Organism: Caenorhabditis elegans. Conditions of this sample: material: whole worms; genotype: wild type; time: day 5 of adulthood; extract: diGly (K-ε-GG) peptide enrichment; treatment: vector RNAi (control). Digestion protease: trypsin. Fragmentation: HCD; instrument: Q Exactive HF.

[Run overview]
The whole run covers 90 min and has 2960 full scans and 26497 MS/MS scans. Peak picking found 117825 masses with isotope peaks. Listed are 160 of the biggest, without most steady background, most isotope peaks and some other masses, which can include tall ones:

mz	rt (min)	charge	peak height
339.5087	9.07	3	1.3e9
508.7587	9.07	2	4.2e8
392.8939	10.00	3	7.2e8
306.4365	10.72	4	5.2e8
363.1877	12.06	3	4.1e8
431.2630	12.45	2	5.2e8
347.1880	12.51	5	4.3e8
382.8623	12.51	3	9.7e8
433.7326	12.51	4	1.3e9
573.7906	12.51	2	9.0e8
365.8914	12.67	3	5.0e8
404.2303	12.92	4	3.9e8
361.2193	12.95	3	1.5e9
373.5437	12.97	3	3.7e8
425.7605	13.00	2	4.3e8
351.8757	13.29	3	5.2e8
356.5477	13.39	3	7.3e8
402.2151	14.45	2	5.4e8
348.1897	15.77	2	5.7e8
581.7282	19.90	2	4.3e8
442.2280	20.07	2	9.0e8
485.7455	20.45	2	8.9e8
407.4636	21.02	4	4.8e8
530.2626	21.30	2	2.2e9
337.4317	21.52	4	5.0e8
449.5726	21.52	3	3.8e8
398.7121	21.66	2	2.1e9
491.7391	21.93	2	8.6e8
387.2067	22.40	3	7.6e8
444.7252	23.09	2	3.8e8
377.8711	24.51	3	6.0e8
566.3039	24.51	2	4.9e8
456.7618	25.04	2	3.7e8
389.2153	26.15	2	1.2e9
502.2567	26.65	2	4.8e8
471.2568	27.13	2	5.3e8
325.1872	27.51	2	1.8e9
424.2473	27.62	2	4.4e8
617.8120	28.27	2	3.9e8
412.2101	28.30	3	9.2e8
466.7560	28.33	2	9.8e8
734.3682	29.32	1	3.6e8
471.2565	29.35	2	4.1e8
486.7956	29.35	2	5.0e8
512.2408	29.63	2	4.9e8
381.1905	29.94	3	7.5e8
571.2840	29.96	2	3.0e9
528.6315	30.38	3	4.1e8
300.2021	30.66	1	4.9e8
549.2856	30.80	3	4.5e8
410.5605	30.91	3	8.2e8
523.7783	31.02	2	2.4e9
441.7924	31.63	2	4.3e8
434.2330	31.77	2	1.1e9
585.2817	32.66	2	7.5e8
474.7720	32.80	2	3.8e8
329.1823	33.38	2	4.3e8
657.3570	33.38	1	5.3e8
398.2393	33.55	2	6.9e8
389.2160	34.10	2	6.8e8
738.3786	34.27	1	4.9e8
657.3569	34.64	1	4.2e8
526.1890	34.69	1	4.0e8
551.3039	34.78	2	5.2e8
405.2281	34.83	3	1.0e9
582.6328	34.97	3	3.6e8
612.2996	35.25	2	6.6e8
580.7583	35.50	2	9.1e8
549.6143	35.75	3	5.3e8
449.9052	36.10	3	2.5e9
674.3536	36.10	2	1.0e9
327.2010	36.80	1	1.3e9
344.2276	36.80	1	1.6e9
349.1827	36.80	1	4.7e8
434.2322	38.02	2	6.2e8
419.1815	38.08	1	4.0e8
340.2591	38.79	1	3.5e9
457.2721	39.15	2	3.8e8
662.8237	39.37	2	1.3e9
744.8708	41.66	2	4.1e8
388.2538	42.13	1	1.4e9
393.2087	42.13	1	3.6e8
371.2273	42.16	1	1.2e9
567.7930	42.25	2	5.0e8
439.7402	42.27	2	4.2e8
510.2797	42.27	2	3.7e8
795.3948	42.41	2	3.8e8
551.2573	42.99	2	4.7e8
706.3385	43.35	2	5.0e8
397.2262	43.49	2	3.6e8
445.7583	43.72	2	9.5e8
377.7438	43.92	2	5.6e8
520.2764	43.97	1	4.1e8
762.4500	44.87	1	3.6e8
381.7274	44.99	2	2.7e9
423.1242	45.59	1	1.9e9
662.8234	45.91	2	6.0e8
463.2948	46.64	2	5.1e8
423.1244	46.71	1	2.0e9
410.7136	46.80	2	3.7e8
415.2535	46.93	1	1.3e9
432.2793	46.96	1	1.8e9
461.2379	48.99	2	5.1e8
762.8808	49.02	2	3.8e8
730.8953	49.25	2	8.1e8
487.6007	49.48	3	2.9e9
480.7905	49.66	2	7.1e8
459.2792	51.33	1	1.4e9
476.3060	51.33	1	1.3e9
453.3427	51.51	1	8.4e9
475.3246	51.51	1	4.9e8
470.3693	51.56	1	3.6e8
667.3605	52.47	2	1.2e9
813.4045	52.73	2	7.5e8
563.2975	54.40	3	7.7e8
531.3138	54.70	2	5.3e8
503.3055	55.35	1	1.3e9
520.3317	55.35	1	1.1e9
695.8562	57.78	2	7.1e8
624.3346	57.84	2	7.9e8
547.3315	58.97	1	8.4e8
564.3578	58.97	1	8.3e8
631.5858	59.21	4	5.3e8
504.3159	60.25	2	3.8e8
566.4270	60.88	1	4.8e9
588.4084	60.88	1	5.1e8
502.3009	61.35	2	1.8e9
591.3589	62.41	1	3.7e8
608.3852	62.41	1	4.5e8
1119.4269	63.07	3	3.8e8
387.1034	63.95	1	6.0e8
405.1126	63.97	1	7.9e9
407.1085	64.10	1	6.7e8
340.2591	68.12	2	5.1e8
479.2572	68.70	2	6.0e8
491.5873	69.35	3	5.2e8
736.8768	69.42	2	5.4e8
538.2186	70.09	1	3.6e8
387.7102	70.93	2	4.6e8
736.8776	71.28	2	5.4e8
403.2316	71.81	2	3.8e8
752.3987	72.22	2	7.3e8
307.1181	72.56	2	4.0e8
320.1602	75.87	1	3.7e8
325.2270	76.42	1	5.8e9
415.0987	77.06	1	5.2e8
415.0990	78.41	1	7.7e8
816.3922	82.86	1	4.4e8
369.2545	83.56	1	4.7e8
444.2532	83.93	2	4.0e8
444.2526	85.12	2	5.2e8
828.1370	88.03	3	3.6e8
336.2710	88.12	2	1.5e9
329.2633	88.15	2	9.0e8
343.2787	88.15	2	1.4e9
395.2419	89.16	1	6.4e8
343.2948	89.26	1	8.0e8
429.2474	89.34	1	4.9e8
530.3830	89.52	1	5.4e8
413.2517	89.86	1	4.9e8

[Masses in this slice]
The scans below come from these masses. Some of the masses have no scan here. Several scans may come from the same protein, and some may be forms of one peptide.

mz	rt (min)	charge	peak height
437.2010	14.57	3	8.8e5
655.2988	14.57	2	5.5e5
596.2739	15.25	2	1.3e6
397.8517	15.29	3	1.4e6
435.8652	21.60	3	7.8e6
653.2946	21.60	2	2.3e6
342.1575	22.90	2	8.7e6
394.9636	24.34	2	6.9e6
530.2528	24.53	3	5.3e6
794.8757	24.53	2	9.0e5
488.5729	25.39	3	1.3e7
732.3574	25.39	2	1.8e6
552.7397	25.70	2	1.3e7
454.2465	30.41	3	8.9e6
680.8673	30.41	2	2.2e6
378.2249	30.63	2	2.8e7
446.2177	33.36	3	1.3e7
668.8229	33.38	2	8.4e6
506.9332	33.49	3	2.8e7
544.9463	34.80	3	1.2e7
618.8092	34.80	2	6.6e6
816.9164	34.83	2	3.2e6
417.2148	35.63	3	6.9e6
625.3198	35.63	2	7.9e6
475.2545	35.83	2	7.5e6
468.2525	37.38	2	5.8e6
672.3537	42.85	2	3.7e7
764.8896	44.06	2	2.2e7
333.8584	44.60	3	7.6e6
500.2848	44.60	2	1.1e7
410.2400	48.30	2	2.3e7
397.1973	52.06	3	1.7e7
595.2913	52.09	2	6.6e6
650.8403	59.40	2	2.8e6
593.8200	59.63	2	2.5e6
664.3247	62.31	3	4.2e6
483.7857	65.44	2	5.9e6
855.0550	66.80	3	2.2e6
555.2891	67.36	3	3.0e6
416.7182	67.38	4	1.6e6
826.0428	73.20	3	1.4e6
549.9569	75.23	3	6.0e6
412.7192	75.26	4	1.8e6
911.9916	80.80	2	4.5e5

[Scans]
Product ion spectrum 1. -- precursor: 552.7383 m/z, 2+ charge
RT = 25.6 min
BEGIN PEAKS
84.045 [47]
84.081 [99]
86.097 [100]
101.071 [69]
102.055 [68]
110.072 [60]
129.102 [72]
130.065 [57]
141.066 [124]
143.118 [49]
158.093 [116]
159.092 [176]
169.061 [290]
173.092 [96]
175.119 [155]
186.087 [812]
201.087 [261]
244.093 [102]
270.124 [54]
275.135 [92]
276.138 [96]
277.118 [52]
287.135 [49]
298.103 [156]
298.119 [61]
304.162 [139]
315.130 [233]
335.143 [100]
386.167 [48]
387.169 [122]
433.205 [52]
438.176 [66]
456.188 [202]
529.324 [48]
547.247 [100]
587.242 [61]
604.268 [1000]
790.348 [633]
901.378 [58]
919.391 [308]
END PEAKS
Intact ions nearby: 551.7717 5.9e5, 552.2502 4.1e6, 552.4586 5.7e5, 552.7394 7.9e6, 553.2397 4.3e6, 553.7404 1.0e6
Fragment assignments:
immonium E-18	84.045
immonium E	102.055
a2	158.093
immonium W	159.092
b2-17	169.061
y1	175.119
b2	186.087
internal NE	244.093
a3	287.135
b3-17	298.103
y2	304.162
b3	315.130
y6-17^2	387.169
y3	433.205
y4	547.247
y5-17	587.242
y5	604.268
y6	790.348
y7-18	901.378
y7	919.391
Best candidate: ANEWGNEER
Estimated probability: 0.99
Other possibilities: -
Source protein: 32 kDa beta-galactoside-binding lectin (lec-1, P36573)

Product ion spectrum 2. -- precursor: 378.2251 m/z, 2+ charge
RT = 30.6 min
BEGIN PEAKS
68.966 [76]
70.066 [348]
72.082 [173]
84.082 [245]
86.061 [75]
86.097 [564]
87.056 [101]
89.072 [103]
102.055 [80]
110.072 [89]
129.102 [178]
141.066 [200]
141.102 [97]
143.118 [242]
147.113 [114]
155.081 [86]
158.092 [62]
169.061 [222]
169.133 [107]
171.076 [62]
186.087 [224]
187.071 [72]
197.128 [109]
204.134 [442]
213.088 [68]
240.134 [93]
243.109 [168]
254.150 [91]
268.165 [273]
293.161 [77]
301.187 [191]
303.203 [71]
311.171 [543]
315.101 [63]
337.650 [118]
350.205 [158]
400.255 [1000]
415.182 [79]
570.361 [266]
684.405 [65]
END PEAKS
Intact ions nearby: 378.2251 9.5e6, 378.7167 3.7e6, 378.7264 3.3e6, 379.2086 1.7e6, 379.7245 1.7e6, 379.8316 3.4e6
Fragment assignments:
immonium P	70.066
immonium V	72.082
immonium K-17	84.082
immonium L/I	86.097
immonium N	87.056
y1-18	129.102
y1	147.113
a2	158.092
b2-17	169.061
internal PV-28	169.133
b2	186.087
internal PV	197.128
y2	204.134
b3	243.109
internal PVG	254.150
internal GLP	268.165
y3	303.203
y4	400.255
y6	570.361
y7	684.405
Best candidate: ANGLPVGK
Estimated probability: 0.99
Other possibilities: -
Source protein: 32 kDa beta-galactoside-binding lectin (lec-1, P36573)

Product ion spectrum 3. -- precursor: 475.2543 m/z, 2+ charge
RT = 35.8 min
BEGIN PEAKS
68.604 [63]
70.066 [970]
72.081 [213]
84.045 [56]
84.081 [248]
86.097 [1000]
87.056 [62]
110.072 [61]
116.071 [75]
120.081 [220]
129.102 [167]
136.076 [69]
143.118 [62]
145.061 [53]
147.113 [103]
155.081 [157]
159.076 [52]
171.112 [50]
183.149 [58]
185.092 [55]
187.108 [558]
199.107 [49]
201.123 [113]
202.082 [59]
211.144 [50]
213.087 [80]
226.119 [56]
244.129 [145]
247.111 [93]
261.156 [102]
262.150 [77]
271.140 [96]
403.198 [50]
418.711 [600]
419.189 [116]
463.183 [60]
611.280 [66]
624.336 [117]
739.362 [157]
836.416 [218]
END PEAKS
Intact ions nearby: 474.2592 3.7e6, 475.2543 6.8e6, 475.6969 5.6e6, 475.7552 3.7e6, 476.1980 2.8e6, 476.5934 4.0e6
Fragment assignments:
immonium P	70.066
immonium K-17	84.081
immonium L/I	86.097
immonium N	87.056
y1-18	129.102
immonium Y	136.076
y1	147.113
a2	183.149
internal PD-28	185.092
b2	211.144
internal PD	213.087
y2-17	244.129
y2	261.156
y7^2	418.711
internal PDSY	463.183
y5	624.336
y6	739.362
y7	836.416
Best candidate: IPDSYINK
Estimated probability: 0.98
Other possibilities: -
Source protein: Transthyretin-like protein 5 (ttr-5, Q03575)

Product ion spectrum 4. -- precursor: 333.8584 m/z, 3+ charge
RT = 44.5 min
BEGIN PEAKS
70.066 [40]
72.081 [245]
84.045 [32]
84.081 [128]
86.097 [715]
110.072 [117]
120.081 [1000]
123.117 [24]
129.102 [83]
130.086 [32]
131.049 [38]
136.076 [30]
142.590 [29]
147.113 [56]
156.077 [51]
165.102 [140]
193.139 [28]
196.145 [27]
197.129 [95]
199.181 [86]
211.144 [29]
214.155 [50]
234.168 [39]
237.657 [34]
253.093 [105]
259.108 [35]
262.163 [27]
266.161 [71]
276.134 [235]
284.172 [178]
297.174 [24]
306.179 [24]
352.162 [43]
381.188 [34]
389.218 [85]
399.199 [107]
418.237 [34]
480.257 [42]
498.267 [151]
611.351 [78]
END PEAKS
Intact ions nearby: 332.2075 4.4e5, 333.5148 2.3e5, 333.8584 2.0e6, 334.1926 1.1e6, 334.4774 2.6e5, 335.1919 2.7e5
Fragment assignments:
immonium V	72.081
immonium Q-17	84.045
immonium K-17	84.081
immonium L/I	86.097
immonium H	110.072
immonium F	120.081
y1-18	129.102
y1-17	130.086
y2^2	142.590
y1	147.113
internal DH	253.093
b2-17	259.108
y2-18	266.161
b2	276.134
y2	284.172
y5-18^2	297.174
y5^2	306.179
internal VDH	352.162
y3-18	381.188
b3	389.218
y3	399.199
y7-17^2	418.237
y4-18	480.257
y4	498.267
y5	611.351
Best candidate: FQIIVDHK
Estimated probability: 0.99
Other possibilities: -
Source protein: 32 kDa beta-galactoside-binding lectin (lec-1, P36573)

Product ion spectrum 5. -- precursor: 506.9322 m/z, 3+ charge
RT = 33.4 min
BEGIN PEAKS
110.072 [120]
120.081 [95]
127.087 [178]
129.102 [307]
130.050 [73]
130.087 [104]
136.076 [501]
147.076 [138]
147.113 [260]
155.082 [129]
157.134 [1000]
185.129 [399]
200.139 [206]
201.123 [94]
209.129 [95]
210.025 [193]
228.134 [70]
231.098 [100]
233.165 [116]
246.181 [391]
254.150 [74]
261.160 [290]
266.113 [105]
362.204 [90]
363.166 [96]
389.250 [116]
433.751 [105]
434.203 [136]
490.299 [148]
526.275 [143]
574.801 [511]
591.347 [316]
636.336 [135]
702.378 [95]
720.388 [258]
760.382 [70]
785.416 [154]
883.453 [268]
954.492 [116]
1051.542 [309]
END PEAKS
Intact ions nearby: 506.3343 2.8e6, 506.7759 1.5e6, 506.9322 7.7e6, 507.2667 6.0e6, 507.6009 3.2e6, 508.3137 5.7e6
Fragment assignments:
internal GP-28	127.087
y1-18	129.102
y1-17	130.087
immonium Y	136.076
y1	147.113
internal GP	155.082
a2	157.134
b2	185.129
internal ET	231.098
y2	389.250
y3	490.299
y8^2	526.275
y9^2	574.801
y4	591.347
b7	636.336
y5-18	702.378
y5	720.388
y6	883.453
y7	954.492
y8	1051.542
Best candidate: ALEGPPAYETTK[+114.0429]K
Estimated probability: 0.99
Other possibilities: -
Source protein: Protein containing ALS2cr12 (ALS2CR12) signature (ddn-1, Q95Q93)

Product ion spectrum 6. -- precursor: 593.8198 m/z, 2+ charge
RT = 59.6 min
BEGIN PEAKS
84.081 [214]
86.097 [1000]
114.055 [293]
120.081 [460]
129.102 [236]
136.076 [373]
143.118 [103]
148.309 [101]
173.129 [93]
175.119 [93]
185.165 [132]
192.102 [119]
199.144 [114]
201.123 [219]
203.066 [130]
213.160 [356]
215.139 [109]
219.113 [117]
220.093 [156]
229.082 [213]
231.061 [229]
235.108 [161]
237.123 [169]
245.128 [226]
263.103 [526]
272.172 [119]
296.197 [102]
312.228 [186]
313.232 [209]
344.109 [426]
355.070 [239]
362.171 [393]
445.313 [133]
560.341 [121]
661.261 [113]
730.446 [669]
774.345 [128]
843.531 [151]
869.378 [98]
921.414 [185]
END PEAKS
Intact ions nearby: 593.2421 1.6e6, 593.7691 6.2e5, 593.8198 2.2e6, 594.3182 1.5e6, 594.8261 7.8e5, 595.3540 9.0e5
Fragment assignments:
immonium K-17	84.081
immonium L/I	86.097
b1	114.055
y1-18	129.102
b2	229.082
b3	344.109
y4	445.313
y5	560.341
y7	730.446
y8	843.531
Best candidate: [+42.0106]-ADDLGLDLGKK
Estimated probability: 0.99
Other possibilities: -
Source protein: Eukaryotic translation initiation factor 2 subunit 2 (eif-2beta, Q21230)

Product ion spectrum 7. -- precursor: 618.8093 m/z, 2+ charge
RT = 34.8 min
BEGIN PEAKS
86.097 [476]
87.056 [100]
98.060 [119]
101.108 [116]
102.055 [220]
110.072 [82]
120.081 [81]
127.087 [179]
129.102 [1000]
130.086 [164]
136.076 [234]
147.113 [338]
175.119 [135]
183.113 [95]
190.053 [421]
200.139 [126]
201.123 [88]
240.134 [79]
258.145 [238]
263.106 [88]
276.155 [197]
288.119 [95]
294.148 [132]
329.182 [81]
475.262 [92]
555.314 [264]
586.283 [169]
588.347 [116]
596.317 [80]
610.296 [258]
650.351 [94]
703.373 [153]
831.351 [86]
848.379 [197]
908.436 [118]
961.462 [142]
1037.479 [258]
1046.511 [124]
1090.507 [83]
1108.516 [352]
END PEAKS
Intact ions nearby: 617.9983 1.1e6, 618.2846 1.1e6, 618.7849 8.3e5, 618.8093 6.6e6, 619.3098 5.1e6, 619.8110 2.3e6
Fragment assignments:
immonium L/I	86.097
immonium N	87.056
a1	101.108
immonium E	102.055
immonium F	120.081
y1-18	129.102
y1-17	130.086
y1	147.113
b2-17	183.113
b2	200.139
y2-18	258.145
y2	276.155
b3	329.182
precursor-17^2	610.296
y5	650.351
b7-17	831.351
b7	848.379
y7	908.436
b8	961.462
y8	1037.479
b9	1090.507
y9	1108.516
Best candidate: KAEEEFNIEK
Estimated probability: 0.99
Other possibilities: -
Source protein: V-type proton ATPase subunit E (vha-8, Q95X44)

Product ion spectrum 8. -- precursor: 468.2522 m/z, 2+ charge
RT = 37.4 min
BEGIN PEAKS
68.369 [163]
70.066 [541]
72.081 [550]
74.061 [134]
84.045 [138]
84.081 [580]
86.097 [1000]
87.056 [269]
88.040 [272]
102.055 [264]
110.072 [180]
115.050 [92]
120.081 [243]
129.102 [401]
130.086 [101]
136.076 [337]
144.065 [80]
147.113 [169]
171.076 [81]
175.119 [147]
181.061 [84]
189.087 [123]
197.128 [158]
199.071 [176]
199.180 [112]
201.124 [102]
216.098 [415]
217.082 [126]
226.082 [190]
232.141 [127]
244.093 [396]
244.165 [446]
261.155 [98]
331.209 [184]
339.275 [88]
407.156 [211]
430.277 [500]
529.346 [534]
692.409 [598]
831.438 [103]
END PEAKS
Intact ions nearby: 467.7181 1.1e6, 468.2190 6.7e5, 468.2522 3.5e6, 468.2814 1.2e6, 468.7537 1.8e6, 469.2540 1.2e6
Fragment assignments:
immonium V	72.081
immonium E-18	84.045
a1	87.056
immonium E	102.055
immonium Y	136.076
y1	175.119
a2	216.098
b2-18	226.082
y2	232.141
b2	244.093
y3	331.209
b3	407.156
y4	430.277
y5	529.346
y6	692.409
Best candidate: NEYVVVGR
Estimated probability: 0.99
Other possibilities: -
Source protein: Large ribosomal subunit protein eL20 (rpl-18A, O44480)

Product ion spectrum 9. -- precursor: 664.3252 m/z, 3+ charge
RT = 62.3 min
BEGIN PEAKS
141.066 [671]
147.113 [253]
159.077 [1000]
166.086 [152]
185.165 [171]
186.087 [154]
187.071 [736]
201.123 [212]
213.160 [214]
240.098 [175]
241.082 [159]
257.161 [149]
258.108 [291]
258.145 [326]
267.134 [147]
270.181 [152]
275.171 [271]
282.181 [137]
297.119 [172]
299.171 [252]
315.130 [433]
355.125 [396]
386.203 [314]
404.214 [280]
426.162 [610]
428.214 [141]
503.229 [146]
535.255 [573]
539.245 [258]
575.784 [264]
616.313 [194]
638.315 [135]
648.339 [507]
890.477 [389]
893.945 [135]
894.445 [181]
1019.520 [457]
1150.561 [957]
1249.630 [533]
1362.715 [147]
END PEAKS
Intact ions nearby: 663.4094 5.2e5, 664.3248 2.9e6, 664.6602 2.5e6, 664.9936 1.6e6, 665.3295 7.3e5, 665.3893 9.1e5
Fragment assignments:
y1	147.113
a2	159.077
internal LV-28	185.165
internal NA	186.087
b2	187.071
internal LV	213.160
internal EQ-18	240.098
y2-18	257.161
internal EQ	258.108
y2-17	258.145
y2	275.171
b3-18	297.119
internal NAL	299.171
b3	315.130
y3-18	386.203
y3	404.214
b4-18	426.162
internal ENAL	428.214
internal MEK[+114.0429]	503.229
y4	535.255
y8^2	575.784
y9-18^2	616.313
y5	648.339
y6	890.477
y14-18^2	893.945
y14-17^2	894.445
y7	1019.520
y8	1150.561
y9	1249.630
y10	1362.715
Best candidate: GEQENALVMEK[+114.0429]LMEQK
Estimated probability: 0.99
Other possibilities: -
Source protein: Kinesin-like protein (zen-4, Q8MQ03)

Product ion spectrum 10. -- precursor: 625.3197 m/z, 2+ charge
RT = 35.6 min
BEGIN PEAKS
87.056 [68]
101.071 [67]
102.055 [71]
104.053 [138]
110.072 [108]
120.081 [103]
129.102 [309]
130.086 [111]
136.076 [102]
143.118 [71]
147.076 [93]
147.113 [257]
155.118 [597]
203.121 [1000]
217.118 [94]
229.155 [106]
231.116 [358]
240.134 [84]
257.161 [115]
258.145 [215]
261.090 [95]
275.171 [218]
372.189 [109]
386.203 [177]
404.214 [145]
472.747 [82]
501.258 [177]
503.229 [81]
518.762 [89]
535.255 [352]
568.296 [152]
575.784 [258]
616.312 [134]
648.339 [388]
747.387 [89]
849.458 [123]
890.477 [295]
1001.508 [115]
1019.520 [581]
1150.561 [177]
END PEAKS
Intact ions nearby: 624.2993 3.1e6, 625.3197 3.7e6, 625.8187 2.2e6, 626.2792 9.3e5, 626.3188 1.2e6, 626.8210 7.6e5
Against scan 9, this peptide measures about 741.33 Da lighter. The peaks in common include scan 9's y2, y3, y4, y5, y6, y7, y8 and y8^2.
Fragment assignments:
immonium Q	101.071
immonium E	102.055
immonium M	104.053
y1-18	129.102
y1-17	130.086
y1	147.113
a2	203.121
b2	231.116
y2-18	257.161
y2-17	258.145
internal ME	261.090
y2	275.171
internal EK[+114.0429]	372.189
y3-18	386.203
y3	404.214
y7-18^2	501.258
internal MEK[+114.0429]	503.229
y4	535.255
y8^2	575.784
precursor-18^2	616.312
y5	648.339
y6	890.477
y7-18	1001.508
y7	1019.520
y8	1150.561
Best candidate: VMEK[+114.0429]LMEQK
Estimated probability: 0.99
Other possibilities: -
Source protein: Kinesin-like protein (zen-4, Q8MQ03)

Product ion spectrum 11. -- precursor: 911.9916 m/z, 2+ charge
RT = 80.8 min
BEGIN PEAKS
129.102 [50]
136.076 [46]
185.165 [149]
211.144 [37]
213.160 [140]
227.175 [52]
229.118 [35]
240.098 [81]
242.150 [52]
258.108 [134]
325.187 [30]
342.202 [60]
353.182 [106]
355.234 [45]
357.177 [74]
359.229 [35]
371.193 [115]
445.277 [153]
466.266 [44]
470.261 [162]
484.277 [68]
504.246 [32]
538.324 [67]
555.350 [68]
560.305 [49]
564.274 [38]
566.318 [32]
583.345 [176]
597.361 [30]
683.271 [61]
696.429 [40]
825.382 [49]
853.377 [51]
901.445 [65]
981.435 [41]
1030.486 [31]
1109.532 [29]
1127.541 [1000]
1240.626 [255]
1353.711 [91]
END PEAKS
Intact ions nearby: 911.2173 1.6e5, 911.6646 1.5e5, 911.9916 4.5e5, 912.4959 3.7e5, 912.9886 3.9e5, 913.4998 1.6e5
Fragment assignments:
y1-18	129.102
a2	185.165
internal LP	211.144
b2	213.160
internal LL	227.175
internal VE	229.118
internal EQ-18	240.098
internal QL	242.150
internal EQ	258.108
b3	342.202
internal EQL-18	353.182
internal QLL	355.234
internal VEQ	357.177
internal EQL	371.193
y4	445.277
b4	470.261
internal EQLL	484.277
a5	555.350
y5	560.305
y9^2	564.274
b5-17	566.318
b5	583.345
internal PEC[+125.0477]LD	683.271
b6	696.429
y7	901.445
y8	1030.486
y9-18	1109.532
y9	1127.541
y10	1240.626
y11	1353.711
Best candidate: LVEQLLPEC[+125.0477]LDGLQK
Estimated probability: 0.90
Other possibilities: -
Source protein: V-type proton ATPase subunit E (vha-8, Q95X44)

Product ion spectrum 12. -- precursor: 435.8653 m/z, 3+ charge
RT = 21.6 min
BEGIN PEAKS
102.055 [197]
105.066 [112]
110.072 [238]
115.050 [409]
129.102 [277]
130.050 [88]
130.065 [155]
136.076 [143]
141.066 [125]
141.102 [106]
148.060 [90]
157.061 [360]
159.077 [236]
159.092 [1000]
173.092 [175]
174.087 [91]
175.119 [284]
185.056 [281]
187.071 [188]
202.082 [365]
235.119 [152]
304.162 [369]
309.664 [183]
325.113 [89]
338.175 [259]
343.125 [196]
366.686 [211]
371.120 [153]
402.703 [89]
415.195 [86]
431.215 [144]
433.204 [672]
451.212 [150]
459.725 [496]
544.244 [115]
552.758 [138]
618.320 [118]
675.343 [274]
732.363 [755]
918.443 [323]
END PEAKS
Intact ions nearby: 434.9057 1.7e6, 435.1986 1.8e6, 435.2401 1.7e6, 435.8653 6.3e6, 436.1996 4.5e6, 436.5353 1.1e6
Fragment assignments:
immonium E	102.055
internal GE-28	159.077
immonium W	159.092
a2	174.087
y1	175.119
b2-17	185.056
internal GE	187.071
b2	202.082
y2	304.162
y4^2	338.175
y5^2	366.686
b4-17	371.120
y3-18	415.195
y3	433.204
y6-17^2	451.212
y6^2	459.725
y8-17^2	544.244
y8^2	552.758
y4	675.343
y5	732.363
y6	918.443
Best candidate: SNGEWGK[+114.0429]EER
Estimated probability: 0.99
Other possibilities: -
Source protein: 32 kDa beta-galactoside-binding lectin (lec-1, P36573)

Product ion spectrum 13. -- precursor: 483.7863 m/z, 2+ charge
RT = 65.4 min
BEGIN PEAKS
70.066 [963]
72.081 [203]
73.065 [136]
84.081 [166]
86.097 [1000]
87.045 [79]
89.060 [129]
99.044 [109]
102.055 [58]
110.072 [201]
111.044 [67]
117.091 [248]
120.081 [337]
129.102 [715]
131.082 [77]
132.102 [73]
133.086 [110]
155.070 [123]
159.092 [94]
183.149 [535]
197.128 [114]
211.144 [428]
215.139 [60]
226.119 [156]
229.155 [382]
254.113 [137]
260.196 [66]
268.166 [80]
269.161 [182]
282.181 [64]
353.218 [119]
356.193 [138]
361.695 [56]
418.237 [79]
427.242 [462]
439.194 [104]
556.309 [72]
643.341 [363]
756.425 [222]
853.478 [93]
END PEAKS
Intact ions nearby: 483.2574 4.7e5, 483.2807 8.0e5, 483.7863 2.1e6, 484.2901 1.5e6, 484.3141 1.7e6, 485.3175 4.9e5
Fragment assignments:
immonium P	70.066
immonium L/I	86.097
immonium H	110.072
y1	132.102
a2	183.149
b2	211.144
y2	269.161
y3	356.193
b8^2	418.237
y8^2	427.242
y5	556.309
y6	643.341
y7	756.425
y8	853.478
Best candidate: LPLSSISHL
Estimated probability: 0.99
Other possibilities: -
Source protein: 32 kDa beta-galactoside-binding lectin (lec-1, P36573)

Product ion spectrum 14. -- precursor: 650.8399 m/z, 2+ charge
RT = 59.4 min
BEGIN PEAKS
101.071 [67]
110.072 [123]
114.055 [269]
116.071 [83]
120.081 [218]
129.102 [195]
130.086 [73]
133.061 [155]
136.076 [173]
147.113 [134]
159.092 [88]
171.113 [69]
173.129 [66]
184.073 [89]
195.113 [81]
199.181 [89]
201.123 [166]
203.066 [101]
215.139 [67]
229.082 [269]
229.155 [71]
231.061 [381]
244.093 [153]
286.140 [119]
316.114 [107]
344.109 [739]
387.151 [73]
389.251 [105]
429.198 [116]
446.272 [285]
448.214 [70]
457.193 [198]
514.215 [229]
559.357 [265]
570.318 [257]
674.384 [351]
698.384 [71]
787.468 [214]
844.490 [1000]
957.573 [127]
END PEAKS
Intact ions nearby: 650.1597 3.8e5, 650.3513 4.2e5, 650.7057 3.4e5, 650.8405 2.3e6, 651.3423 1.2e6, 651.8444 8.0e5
Compared with scan 6, the neutral mass is about 114.04 Da heavier. Shared peaks include that scan's b1, b2 and b3. Moved by the same mass: scan 6's y4 to 559.357, y5 to 674.384, y7 to 844.490, y8 to 957.573.
Fragment assignments:
b1	114.055
y1-18	129.102
y1-17	130.086
y1	147.113
internal LG	171.113
internal DD-28	203.066
b2	229.082
internal DD	231.061
internal DLG	286.140
a3	316.114
b3	344.109
y2	389.251
a4	429.198
y3	446.272
b4	457.193
b5	514.215
y4	559.357
y5	674.384
y6	787.468
y7	844.490
y8	957.573
Best candidate: [+42.0106]-ADDLGLDLGK[+114.0429]K
Estimated probability: 0.99
Other possibilities: -
Source protein: Eukaryotic translation initiation factor 2 subunit 2 (eif-2beta, Q21230)

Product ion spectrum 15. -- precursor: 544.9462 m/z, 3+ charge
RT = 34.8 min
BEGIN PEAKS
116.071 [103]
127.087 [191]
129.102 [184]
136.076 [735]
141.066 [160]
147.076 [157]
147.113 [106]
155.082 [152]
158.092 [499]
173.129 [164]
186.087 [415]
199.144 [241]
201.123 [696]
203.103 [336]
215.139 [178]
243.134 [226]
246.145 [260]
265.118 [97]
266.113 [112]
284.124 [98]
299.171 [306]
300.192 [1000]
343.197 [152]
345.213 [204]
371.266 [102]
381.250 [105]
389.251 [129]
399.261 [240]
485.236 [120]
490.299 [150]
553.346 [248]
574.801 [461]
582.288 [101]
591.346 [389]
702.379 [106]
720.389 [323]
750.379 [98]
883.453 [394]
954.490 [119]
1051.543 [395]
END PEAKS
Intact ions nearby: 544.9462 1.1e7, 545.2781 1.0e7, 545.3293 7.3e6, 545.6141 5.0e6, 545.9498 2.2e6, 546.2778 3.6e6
Relative to scan 5, the neutral mass is about 114.04 Da heavier. Recurring here: that scan's y2, y3, y4, y5, y6, y7, y8 and y9^2. Shifted by that mass: that scan's b2 to 299.171 (b3 here), b7 to 750.379 (b8 here).
Fragment assignments:
internal GP-28	127.087
y1-18	129.102
immonium Y	136.076
y1	147.113
internal GP	155.082
a2	158.092
b2	186.087
internal TT	203.103
internal LE-28	215.139
internal LE	243.134
internal EGP-18	266.113
internal EGP	284.124
b3	299.171
y2	389.251
b5	485.236
y3	490.299
y9^2	574.801
b6	582.288
y4	591.346
y5-18	702.379
y5	720.389
b8	750.379
y6	883.453
y7	954.490
y8	1051.543
Best candidate: NALEGPPAYETTK[+114.0429]K
Estimated probability: 0.99
Other possibilities: -
Source protein: Protein containing ALS2cr12 (ALS2CR12) signature (ddn-1, Q95Q93)

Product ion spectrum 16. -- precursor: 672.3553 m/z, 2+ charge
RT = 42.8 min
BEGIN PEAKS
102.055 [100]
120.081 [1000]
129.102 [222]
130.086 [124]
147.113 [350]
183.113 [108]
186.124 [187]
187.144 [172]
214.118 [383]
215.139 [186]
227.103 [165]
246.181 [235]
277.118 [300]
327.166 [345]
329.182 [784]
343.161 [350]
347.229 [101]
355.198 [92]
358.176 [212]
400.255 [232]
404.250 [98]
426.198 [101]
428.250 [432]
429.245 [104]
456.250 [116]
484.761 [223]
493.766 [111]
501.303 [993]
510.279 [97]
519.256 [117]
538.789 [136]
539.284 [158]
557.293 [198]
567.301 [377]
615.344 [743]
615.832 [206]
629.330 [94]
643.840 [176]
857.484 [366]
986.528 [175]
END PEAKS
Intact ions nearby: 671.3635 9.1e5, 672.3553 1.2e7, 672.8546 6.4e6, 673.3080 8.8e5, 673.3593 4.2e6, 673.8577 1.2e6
Fragment assignments:
immonium E	102.055
immonium F	120.081
y1-18	129.102
y1-17	130.086
y1	147.113
a2	183.113
y2	246.181
internal FE	277.118
y3	347.229
internal PGTV	355.198
b3	358.176
y4	404.250
y7^2	429.245
y8-18^2	484.761
y8^2	493.766
y5	501.303
internal FEK[+114.0429]	519.256
y9^2	567.301
y6	615.344
y7	857.484
y8	986.528
Best candidate: [-17.0265]-QVFEK[+114.0429]NPGTVK
Estimated probability: 0.99
Other possibilities: -
Source protein: Large ribosomal subunit protein eL20 (rpl-18A, O44480)

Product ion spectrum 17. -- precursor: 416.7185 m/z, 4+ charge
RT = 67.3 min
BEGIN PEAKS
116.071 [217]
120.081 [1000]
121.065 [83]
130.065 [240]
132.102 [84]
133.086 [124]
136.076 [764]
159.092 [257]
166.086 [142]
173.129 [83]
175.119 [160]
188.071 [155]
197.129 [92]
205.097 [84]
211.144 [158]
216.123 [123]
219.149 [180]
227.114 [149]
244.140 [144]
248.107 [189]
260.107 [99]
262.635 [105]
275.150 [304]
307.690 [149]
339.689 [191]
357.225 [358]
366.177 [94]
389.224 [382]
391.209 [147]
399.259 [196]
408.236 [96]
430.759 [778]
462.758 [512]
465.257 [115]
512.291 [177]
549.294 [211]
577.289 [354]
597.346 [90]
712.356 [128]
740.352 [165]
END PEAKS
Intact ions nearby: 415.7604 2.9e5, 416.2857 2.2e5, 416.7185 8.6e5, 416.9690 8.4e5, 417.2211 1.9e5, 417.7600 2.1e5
Fragment assignments:
immonium F	120.081
immonium Y	136.076
immonium W	159.092
y1	175.119
b2-17	227.114
b2	244.140
y5-64^2	307.690
y5^2	339.689
y6-64^2	357.225
y6^2	389.224
b3	391.209
y7-64^2	430.759
y7^2	462.758
a4	549.294
b4	577.289
a5	712.356
b5	740.352
Best candidate: SRFWYFVSM[+15.9949]LRR
Estimated probability: 0.99
Other possibilities: -
Source protein: Large ribosomal subunit protein eL20 (rpl-18A, O44480)

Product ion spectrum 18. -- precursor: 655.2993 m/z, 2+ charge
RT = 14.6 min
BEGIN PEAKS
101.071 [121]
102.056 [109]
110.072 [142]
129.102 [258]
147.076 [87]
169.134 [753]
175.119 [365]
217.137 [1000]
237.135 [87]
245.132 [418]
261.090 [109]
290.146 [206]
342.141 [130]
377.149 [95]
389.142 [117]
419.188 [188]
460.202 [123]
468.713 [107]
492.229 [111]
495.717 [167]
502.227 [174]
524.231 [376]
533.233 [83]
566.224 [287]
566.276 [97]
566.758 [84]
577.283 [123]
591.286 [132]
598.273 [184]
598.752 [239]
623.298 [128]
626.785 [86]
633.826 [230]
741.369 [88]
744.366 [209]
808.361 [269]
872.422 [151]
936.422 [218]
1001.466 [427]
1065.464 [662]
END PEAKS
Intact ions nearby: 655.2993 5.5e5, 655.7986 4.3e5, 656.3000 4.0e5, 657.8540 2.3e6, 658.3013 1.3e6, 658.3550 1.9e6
Fragment assignments:
immonium Q	101.071
immonium E	102.056
y1	175.119
a2	217.137
b2	245.132
internal ME	261.090
y2	290.146
y3	419.188
y6-17^2	460.202
y6^2	468.713
y4-64	502.227
y7-18^2	524.231
y7^2	533.233
y4	566.224
y8-64^2	566.758
y8^2	598.752
precursor-64^2	623.298
b5	744.366
y5	808.361
y6-64	872.422
y6	936.422
y7-64	1001.466
y7	1065.464
Best candidate: LMEQK[+114.0429]M[+15.9949]EDR
Estimated probability: 0.99
Other possibilities: -
Source protein: Kinesin-like protein (zen-4, Q8MQ03)

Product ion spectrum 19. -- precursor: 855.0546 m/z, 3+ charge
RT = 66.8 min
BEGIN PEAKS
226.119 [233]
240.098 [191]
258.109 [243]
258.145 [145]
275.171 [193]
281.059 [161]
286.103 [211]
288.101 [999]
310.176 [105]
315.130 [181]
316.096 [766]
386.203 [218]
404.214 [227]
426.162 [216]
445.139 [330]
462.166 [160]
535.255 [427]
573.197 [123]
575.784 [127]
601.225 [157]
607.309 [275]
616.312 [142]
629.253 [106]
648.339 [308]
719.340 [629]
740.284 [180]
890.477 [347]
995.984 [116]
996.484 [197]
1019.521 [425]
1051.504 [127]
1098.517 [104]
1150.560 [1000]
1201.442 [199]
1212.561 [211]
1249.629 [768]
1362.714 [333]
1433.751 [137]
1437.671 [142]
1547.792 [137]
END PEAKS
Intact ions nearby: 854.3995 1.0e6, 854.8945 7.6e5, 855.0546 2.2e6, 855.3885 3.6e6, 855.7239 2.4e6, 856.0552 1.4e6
Compared with scan 9, the neutral mass is about 572.19 Da heavier. Recurring here: that scan's y4, y5, y6, y7, y8, y8^2, y9 and y10.
Fragment assignments:
internal EQ-18	240.098
internal EQ	258.109
y2-17	258.145
y2	275.171
a2	288.101
internal EQG	315.130
b2	316.096
y3-18	386.203
y3	404.214
b3	445.139
y4	535.255
b4	573.197
y8^2	575.784
y9-18^2	616.312
y5	648.339
y6	890.477
y16^2	995.984
y16^2 isotope	996.484
y7	1019.521
y17-17^2	1051.504
y8	1150.560
b10	1201.442
y9	1249.629
y10	1362.714
y11	1433.751
y12	1547.792
Best candidate: SC[+125.0477]EQGEQENALVMEK[+114.0429]LMEQK
Estimated probability: 0.99
Other possibilities: -
Source protein: Kinesin-like protein (zen-4, Q8MQ03)

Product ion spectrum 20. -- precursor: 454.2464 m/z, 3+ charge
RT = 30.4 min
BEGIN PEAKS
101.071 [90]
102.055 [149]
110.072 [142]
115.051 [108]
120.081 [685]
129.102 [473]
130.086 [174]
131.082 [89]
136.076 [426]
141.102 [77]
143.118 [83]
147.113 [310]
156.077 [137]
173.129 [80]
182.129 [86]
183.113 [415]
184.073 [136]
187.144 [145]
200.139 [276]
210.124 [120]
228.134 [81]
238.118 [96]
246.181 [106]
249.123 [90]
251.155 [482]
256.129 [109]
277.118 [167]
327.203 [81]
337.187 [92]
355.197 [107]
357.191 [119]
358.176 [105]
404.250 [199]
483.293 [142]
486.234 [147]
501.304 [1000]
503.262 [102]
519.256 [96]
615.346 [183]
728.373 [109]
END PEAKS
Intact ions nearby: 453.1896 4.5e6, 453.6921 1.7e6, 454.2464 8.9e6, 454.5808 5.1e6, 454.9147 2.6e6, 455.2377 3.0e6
Relative to scan 16, the neutral mass is about 17.02 Da heavier. Recurring here: scan 16's y1, y2, y4, y5 and y6.
Fragment assignments:
a1	101.071
immonium E	102.055
immonium F	120.081
y1-18	129.102
y1-17	130.086
y1	147.113
a2	200.139
b2-18	210.124
b2	228.134
internal PGT-18	238.118
y2	246.181
internal FE-28	249.123
y5^2	251.155
internal PGT	256.129
internal FE	277.118
internal PGTV	355.197
b3-18	357.191
b3-17	358.176
y4	404.250
y5-18	483.293
b4-18	486.234
y5	501.304
internal FEK[+114.0429]	519.256
y6	615.346
b5-18	728.373
Best candidate: QVFEK[+114.0429]NPGTVK
Estimated probability: 0.99
Other possibilities: -
Source protein: Large ribosomal subunit protein eL20 (rpl-18A, O44480)

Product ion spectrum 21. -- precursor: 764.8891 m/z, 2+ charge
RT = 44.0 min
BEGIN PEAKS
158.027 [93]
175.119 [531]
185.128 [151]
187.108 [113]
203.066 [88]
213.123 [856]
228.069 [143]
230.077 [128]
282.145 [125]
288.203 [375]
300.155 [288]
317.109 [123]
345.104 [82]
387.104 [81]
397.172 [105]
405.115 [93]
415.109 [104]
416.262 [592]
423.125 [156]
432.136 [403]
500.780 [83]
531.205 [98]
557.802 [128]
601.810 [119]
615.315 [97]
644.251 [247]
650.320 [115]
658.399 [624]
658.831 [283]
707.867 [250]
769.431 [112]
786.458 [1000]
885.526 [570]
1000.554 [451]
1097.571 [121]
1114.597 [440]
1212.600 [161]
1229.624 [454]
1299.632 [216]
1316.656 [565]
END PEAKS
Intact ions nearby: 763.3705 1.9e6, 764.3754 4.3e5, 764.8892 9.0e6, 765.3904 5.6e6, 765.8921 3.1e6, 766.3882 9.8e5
Fragment assignments:
y1	175.119
a2	185.128
internal SD	203.066
b2	213.123
internal DN	230.077
b3-18	282.145
y2	288.203
b3	300.155
internal SDN	317.109
internal DND	345.104
b4-18	397.172
y3	416.262
internal SDND	432.136
y7^2	500.780
y8^2	557.802
y9^2	615.315
b6	644.251
y10-17^2	650.320
y4	658.399
y10^2	658.831
y5-17	769.431
y5	786.458
y6	885.526
y7	1000.554
y8-17	1097.571
y8	1114.597
y9-17	1212.600
y9	1229.624
y10-17	1299.632
y10	1316.656
Best candidate: [+42.0106]-GISDNDVQK[+114.0429]QLR
Estimated probability: 0.99
Other possibilities: -
Source protein: V-type proton ATPase subunit E (vha-8, Q95X44)

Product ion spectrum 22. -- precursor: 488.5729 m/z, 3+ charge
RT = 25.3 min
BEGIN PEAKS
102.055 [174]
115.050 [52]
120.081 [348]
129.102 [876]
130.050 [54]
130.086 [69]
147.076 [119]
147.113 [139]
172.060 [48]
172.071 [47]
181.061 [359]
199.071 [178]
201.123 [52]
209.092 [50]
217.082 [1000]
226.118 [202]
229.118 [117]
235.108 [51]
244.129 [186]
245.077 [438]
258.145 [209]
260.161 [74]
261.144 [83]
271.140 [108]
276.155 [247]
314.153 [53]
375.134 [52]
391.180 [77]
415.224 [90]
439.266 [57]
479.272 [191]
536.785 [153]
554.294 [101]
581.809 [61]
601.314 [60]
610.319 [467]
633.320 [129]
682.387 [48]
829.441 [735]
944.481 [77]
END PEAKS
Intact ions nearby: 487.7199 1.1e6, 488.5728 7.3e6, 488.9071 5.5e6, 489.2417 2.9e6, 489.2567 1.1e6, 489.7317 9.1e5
Fragment assignments:
immonium E	102.055
immonium F	120.081
y1-18	129.102
y1-17	130.086
y1	147.113
a2	217.082
internal DK	244.129
b2	245.077
y2-18	258.145
y2	276.155
y3	391.180
y6^2	415.224
internal PVK[+114.0429]	439.266
y7^2	479.272
y8^2	536.785
internal PVK[+114.0429]D	554.294
y9-18^2	601.314
y9^2	610.319
y4	633.320
y6	829.441
Best candidate: DEFDKPVK[+114.0429]DEK
Estimated probability: 0.99
Other possibilities: -
Source protein: V-type proton ATPase 116 kDa subunit a 3 (vha-6, G5EGP4)

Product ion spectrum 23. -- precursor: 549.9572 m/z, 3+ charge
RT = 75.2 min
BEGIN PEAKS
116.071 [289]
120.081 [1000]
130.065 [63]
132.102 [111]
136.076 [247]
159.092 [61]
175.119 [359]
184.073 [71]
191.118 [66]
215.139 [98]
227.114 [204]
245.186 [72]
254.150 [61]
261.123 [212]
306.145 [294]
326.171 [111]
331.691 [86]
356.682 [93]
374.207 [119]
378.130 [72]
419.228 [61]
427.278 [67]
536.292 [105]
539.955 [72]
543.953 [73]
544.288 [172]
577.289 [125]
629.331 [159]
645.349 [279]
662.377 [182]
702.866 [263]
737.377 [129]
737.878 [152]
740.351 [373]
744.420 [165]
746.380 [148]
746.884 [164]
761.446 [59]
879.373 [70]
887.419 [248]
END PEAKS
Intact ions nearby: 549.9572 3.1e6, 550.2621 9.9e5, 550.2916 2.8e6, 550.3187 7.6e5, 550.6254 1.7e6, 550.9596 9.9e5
Relative to scan 17, this peptide measures about 16.00 Da lighter. Shared peaks include scan 17's b4, b5 and y1. Moved by the same mass, divided by the ion's charge: that scan's y5^2 to 331.691.
Fragment assignments:
immonium F	120.081
immonium Y	136.076
immonium W	159.092
y1	175.119
b2-17	227.114
y5^2	331.691
y3-17	427.278
y8^2	536.292
precursor-18^3	543.953
precursor-17^3	544.288
b4	577.289
y9^2	629.331
y5-17	645.349
y5	662.377
y10^2	702.866
b11^2	737.377
b11^2 isotope	737.878
b5	740.351
y6-17	744.420
y6	761.446
b6	887.419
Best candidate: SRFWYFVSMLRR
Estimated probability: 0.99
Other possibilities: -
Source protein: Large ribosomal subunit protein eL20 (rpl-18A, O44480)

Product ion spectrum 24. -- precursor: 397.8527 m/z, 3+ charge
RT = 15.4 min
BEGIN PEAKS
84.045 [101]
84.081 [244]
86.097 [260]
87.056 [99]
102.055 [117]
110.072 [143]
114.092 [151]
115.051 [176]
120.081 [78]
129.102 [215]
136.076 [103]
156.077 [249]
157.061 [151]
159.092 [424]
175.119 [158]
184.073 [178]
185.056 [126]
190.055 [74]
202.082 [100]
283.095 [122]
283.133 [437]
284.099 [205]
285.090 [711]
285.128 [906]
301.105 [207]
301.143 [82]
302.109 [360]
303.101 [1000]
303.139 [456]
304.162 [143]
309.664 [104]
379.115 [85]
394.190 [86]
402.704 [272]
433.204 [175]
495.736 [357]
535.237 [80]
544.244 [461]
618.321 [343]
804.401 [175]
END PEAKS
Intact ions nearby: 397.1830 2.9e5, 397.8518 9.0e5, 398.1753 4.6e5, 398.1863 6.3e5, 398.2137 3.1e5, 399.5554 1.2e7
Relative to scan 12, this peptide measures about 114.04 Da lighter. The peaks in common include scan 12's b2, y1, y2 and y3. Moved by the same mass, divided by the ion's charge: that scan's y5 to 618.321, y5^2 to 309.664, y6 to 804.401, y6^2 to 402.704, y8^2 to 495.736.
Fragment assignments:
immonium E-18	84.045
immonium K-17	84.081
immonium N	87.056
immonium E	102.055
immonium W	159.092
y1	175.119
b2-18	184.073
b2-17	185.056
b2	202.082
y2	304.162
y5^2	309.664
y6-17^2	394.190
y6^2	402.704
y3	433.204
y8^2	495.736
y9-17^2	544.244
y5	618.321
y6	804.401
Best candidate: SNGEWGKEER
Estimated probability: 0.99
Other possibilities: -
Source protein: 32 kDa beta-galactoside-binding lectin (lec-1, P36573)

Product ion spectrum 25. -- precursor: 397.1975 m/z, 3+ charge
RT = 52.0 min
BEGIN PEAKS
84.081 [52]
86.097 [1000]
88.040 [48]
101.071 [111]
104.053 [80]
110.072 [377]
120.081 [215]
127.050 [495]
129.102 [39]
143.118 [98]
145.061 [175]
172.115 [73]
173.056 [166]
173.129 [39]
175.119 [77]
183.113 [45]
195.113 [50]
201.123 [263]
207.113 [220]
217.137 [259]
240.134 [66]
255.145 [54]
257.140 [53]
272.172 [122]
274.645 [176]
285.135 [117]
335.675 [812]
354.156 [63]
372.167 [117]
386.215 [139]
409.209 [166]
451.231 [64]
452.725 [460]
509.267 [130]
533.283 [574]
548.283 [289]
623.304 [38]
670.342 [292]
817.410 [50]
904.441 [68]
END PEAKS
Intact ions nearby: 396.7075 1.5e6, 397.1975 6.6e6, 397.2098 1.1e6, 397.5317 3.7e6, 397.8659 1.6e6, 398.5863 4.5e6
Fragment assignments:
immonium L/I	86.097
immonium D	88.040
immonium H	110.072
immonium F	120.081
a2	145.061
b2	173.056
internal IS-28	173.129
y1	175.119
internal IS-18	183.113
internal IS	201.123
y2-17	255.145
internal FH-28	257.140
y2	272.172
internal FH	285.135
y5^2	335.675
internal SFH-18	354.156
internal SFH	372.167
y3	386.215
y6^2	409.209
y7^2	452.725
y8^2	509.267
y4	533.283
y5	670.342
y6	817.410
y7	904.441
Best candidate: GDISFHFNPR
Estimated probability: 0.99
Other possibilities: -
Source protein: 32 kDa beta-galactoside-binding lectin (lec-1, P36573)

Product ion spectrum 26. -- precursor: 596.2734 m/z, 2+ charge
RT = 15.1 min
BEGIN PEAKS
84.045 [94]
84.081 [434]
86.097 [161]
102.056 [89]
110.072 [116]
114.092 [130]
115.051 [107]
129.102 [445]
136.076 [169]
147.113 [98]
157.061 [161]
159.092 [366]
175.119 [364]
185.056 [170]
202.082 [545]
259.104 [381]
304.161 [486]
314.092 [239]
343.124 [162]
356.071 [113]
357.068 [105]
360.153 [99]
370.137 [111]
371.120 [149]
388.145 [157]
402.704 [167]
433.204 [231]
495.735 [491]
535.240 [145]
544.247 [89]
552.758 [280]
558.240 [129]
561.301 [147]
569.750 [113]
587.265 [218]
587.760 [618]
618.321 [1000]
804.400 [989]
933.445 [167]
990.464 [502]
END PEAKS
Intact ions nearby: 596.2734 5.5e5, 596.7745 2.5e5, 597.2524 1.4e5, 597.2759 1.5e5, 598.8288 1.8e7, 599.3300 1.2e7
The same neutral mass as scan 24, in a different charge state and at about the same time. Shared peaks include scan 24's b2, y1, y2, y3, y5, y6, y6^2 and y8^2.
Fragment assignments:
immonium E-18	84.045
immonium K-17	84.081
immonium E	102.056
immonium W	159.092
y1	175.119
b2-17	185.056
b2	202.082
b3	259.104
y2	304.161
a4	360.153
b4-18	370.137
b4-17	371.120
b4	388.145
y6^2	402.704
y3	433.204
y8^2	495.735
y9-17^2	544.247
y9^2	552.758
y4	561.301
precursor-18^2	587.265
precursor-17^2	587.760
y5	618.321
y6	804.400
y7	933.445
y8	990.464
Best candidate: SNGEWGKEER
Estimated probability: 0.99
Other possibilities: -
Source protein: 32 kDa beta-galactoside-binding lectin (lec-1, P36573)

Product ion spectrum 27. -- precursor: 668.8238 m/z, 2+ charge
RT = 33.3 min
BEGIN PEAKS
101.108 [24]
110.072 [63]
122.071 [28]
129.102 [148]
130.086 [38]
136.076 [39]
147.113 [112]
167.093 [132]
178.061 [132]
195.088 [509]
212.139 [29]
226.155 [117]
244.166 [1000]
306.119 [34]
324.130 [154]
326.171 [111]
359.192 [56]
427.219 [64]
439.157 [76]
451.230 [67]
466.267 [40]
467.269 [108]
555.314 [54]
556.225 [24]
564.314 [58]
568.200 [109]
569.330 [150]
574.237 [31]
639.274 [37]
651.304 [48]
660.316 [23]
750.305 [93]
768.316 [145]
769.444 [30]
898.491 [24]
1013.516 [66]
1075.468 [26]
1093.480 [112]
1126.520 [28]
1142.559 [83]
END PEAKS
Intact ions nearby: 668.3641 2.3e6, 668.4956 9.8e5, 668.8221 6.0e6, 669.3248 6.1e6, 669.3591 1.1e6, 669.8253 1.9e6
Fragment assignments:
immonium K	101.108
immonium H	110.072
y1-18	129.102
y1-17	130.086
y1	147.113
a2	167.093
b2	195.088
y2-18	226.155
y2	244.166
b3-18	306.119
b3	324.130
internal PID	326.171
y3	359.192
internal EVTP	427.219
b4	439.157
b5	568.200
y5	569.330
precursor-17^2	660.316
b7-18	750.305
b7	768.316
y7	769.444
y8	898.491
y9	1013.516
b10-18	1075.468
b10	1093.480
y10	1142.559
Best candidate: GHEDEVTPIDPK
Estimated probability: 0.99
Other possibilities: -
Source protein: Transthyretin-like protein 5 (ttr-5, Q03575)

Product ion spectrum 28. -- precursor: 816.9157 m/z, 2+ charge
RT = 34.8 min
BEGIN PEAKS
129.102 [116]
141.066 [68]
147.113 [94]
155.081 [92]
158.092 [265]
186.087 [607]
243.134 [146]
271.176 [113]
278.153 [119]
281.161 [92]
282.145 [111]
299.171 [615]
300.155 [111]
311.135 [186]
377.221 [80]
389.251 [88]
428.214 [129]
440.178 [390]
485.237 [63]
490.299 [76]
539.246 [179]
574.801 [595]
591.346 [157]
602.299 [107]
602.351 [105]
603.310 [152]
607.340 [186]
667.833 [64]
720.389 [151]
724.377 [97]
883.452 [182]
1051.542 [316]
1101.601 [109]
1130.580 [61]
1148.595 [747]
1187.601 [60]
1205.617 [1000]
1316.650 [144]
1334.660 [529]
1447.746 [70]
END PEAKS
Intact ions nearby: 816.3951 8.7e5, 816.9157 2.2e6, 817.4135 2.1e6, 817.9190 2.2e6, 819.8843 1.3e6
Same neutral mass as scan 15, at another charge and at about the same time. The peaks in common include scan 15's y1, y2, y3, y4, y5, y6, y8 and y9^2.
Fragment assignments:
y1-18	129.102
y1	147.113
internal GP	155.081
a2	158.092
b2	186.087
internal LE	243.134
a3	271.176
b3-18	281.161
b3-17	282.145
b3	299.171
internal LEG	300.155
y2	389.251
b4	428.214
b5	485.237
y3	490.299
y9^2	574.801
y4	591.346
y10^2	603.310
y11^2	667.833
y5	720.389
y12^2	724.377
y6	883.452
y8	1051.542
y9-18	1130.580
y9	1148.595
y10-18	1187.601
y10	1205.617
y11-18	1316.650
y11	1334.660
y12	1447.746
Best candidate: NALEGPPAYETTK[+114.0429]K
Estimated probability: 0.99
Other possibilities: -
Source protein: Protein containing ALS2cr12 (ALS2CR12) signature (ddn-1, Q95Q93)

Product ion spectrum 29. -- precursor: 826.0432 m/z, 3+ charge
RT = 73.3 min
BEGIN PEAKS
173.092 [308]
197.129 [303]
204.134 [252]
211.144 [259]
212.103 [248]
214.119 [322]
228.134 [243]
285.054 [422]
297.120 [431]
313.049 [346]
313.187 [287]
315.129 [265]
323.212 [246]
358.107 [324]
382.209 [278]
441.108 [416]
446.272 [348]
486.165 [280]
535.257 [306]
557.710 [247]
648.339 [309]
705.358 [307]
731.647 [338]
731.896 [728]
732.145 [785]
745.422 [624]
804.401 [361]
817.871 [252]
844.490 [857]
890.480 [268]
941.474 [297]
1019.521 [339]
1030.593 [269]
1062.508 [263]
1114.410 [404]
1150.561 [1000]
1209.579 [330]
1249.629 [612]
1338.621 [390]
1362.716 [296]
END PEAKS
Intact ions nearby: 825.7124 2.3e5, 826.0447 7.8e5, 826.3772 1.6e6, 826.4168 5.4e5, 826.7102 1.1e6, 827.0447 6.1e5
Against scan 19, this peptide measures about 87.03 Da lighter. Recurring here: scan 19's y4, y5, y6, y7, y8, y9 and y10. Shifted by that mass: that scan's b3 to 358.107 (b2 here), b4 to 486.165 (b3 here), b10 to 1114.410 (b9 here).
Fragment assignments:
internal EQG-18	297.120
internal EQG	315.129
b2	358.107
b3	486.165
y4	535.257
y5	648.339
y6	890.480
y7	1019.521
b9	1114.410
y8	1150.561
y9	1249.629
y10	1362.716
Best candidate: C[+125.0477]EQGEQENALVMEK[+114.0429]LMEQK
Estimated probability: 0.99
Other possibilities: -
Source protein: Kinesin-like protein (zen-4, Q8MQ03)

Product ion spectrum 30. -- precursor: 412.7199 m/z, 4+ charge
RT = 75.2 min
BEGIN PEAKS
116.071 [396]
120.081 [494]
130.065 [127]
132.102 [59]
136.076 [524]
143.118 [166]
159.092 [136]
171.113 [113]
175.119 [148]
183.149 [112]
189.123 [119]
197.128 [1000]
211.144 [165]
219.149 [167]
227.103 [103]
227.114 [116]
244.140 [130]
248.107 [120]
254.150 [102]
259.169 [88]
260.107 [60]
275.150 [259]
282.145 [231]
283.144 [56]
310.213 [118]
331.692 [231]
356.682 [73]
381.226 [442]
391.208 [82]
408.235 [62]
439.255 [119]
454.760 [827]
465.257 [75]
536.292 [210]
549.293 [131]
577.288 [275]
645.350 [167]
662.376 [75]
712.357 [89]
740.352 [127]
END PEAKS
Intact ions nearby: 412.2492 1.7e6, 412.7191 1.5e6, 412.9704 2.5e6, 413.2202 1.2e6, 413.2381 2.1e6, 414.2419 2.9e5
The same neutral mass as scan 23, at another charge and at about the same time. Recurring here: scan 23's b4, b5, y1, y5, y5^2 and y8^2.
Fragment assignments:
immonium F	120.081
immonium Y	136.076
immonium W	159.092
y1	175.119
b2-17	227.114
b2	244.140
y5^2	331.692
y6^2	381.226
b3	391.208
y7^2	454.760
y8^2	536.292
a4	549.293
b4	577.288
y5-17	645.350
y5	662.376
a5	712.357
b5	740.352
Best candidate: SRFWYFVSMLRR
Estimated probability: 0.99
Other possibilities: -
Source protein: Large ribosomal subunit protein eL20 (rpl-18A, O44480)

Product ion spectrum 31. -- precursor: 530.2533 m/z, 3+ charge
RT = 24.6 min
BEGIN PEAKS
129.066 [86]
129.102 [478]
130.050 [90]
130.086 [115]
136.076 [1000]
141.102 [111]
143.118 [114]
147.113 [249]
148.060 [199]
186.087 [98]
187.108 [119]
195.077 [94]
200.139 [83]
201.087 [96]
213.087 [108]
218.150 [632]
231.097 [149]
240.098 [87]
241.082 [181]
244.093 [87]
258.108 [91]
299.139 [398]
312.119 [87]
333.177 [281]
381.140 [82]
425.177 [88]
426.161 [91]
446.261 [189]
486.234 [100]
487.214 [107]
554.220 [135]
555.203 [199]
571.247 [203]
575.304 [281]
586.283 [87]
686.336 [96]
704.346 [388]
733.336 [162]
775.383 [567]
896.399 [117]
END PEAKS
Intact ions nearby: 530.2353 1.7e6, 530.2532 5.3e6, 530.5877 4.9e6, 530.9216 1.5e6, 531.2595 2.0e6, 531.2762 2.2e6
Fragment assignments:
y1-18	129.102
y1-17	130.086
y1	147.113
internal AN	186.087
y2-18	200.139
internal EA	201.087
y2	218.150
b2-18	240.098
b2-17	241.082
internal NE	244.093
b2	258.108
b3-17	312.119
y3	333.177
b4-18	425.177
b4-17	426.161
y4	446.261
internal NEK[+114.0429]	486.234
b5-18	554.220
b5-17	555.203
y5	575.304
y6-18	686.336
y6	704.346
y7	775.383
Best candidate: QEANEK[+114.0429]AEEIDAK
Estimated probability: 0.99
Other possibilities: -
Source protein: V-type proton ATPase subunit E (vha-8, Q95X44)

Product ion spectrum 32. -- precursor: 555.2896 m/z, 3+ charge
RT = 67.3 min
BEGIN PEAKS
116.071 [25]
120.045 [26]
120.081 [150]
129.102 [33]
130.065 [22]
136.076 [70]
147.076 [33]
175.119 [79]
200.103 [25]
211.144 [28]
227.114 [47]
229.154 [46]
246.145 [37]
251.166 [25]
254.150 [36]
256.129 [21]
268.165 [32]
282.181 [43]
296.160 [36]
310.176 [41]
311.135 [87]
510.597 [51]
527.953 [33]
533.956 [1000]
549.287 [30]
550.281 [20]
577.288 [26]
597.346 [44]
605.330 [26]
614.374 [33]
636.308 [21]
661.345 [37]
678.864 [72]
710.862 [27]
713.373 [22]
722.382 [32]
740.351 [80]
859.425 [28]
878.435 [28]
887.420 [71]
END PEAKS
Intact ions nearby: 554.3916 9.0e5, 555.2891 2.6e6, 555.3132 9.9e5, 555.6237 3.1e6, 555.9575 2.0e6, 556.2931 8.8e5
The same neutral mass as scan 17, at another charge and at about the same time. The peaks in common include that scan's b4, b5 and y1.
Fragment assignments:
immonium F	120.081
immonium Y	136.076
y1	175.119
b2-17	227.114
precursor-64^3	533.956
precursor-18^3	549.287
b4	577.288
y5-64	614.374
y5-17	661.345
y10-64^2	678.864
y10^2	710.862
b5	740.351
a6	859.425
b6	887.420
Best candidate: SRFWYFVSM[+15.9949]LRR
Estimated probability: 0.90
Other possibilities: -
Source protein: Large ribosomal subunit protein eL20 (rpl-18A, O44480)

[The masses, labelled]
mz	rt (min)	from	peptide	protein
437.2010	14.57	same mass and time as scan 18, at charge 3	LMEQK[+114.0429]M[+15.9949]EDR	zen-4
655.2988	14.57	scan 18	LMEQK[+114.0429]M[+15.9949]EDR	zen-4
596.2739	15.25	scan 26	SNGEWGKEER	lec-1
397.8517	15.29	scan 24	SNGEWGKEER	lec-1
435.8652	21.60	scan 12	SNGEWGK[+114.0429]EER	lec-1
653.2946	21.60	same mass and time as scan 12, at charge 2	SNGEWGK[+114.0429]EER	lec-1
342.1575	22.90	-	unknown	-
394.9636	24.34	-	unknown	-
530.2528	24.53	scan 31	QEANEK[+114.0429]AEEIDAK	vha-8
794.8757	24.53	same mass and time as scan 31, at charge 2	QEANEK[+114.0429]AEEIDAK	vha-8
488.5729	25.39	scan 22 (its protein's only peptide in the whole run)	DEFDKPVK[+114.0429]DEK	vha-6 (rests on one peptide)
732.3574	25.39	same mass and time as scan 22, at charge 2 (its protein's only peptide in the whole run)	DEFDKPVK[+114.0429]DEK	vha-6 (rests on one peptide)
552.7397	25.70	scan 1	ANEWGNEER	lec-1
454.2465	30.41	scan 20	QVFEK[+114.0429]NPGTVK	rpl-18A
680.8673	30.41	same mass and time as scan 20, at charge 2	QVFEK[+114.0429]NPGTVK	rpl-18A
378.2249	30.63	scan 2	ANGLPVGK	lec-1
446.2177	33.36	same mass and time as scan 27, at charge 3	GHEDEVTPIDPK	ttr-5
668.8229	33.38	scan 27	GHEDEVTPIDPK	ttr-5
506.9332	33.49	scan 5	ALEGPPAYETTK[+114.0429]K	ddn-1
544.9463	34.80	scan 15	NALEGPPAYETTK[+114.0429]K	ddn-1
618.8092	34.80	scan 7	KAEEEFNIEK	vha-8
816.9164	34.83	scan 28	NALEGPPAYETTK[+114.0429]K	ddn-1
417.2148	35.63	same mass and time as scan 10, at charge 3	VMEK[+114.0429]LMEQK	zen-4
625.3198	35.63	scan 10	VMEK[+114.0429]LMEQK	zen-4
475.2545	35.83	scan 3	IPDSYINK	ttr-5
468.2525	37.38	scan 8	NEYVVVGR	rpl-18A
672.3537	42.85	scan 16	[-17.0265]-QVFEK[+114.0429]NPGTVK	rpl-18A
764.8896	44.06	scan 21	[+42.0106]-GISDNDVQK[+114.0429]QLR	vha-8
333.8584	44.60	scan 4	FQIIVDHK	lec-1
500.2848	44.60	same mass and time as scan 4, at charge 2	FQIIVDHK	lec-1
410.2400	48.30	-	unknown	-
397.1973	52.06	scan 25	GDISFHFNPR	lec-1
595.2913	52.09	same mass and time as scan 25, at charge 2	GDISFHFNPR	lec-1
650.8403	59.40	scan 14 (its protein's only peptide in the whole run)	[+42.0106]-ADDLGLDLGK[+114.0429]K	eif-2beta (rests on one peptide)
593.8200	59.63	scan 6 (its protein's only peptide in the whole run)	[+42.0106]-ADDLGLDLGKK	eif-2beta (rests on one peptide)
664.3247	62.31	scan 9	GEQENALVMEK[+114.0429]LMEQK	zen-4
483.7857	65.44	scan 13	LPLSSISHL	lec-1
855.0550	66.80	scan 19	SC[+125.0477]EQGEQENALVMEK[+114.0429]LMEQK	zen-4
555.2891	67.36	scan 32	SRFWYFVSM[+15.9949]LRR	rpl-18A
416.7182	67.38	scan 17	SRFWYFVSM[+15.9949]LRR	rpl-18A
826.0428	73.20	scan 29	C[+125.0477]EQGEQENALVMEK[+114.0429]LMEQK	zen-4
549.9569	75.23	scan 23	SRFWYFVSMLRR	rpl-18A
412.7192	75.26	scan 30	SRFWYFVSMLRR	rpl-18A
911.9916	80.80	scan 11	LVEQLLPEC[+125.0477]LDGLQK	vha-8

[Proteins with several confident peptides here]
- Scans 1, 2, 4, 12, 13, 24, 25 and 26: 6 peptides of 32 kDa beta-galactoside-binding lectin (lec-1, P36573). These scans cover residues 75-84, 106-113, 122-130, 157-164, 188-197 and 210-218 of its 279 residues.
- Scans 3 and 27: 2 peptides of Transthyretin-like protein 5 (ttr-5, Q03575). These scans cover residues 71-82 and 104-111 of its 139 residues.
- Scans 5, 15 and 28: 2 peptides of Protein containing ALS2cr12 (ALS2CR12) signature (ddn-1, Q95Q93). These scans cover residues 380-393 of its 402 residues.
- Scans 7, 11, 21 and 31: 4 peptides of V-type proton ATPase subunit E (vha-8, Q95X44). These scans cover residues 2-13, 21-42 and 143-157 of its 226 residues.
- Scans 8, 16, 17, 20, 23, 30 and 32: 3 peptides of Large ribosomal subunit protein eL20 (rpl-18A, O44480). These scans cover residues 11-18, 45-56 and 69-79 of its 180 residues.
- Scans 9, 10, 18, 19 and 29: 5 peptides of Kinesin-like protein (zen-4, Q8MQ03). These scans cover residues 565-588 of its 787 residues.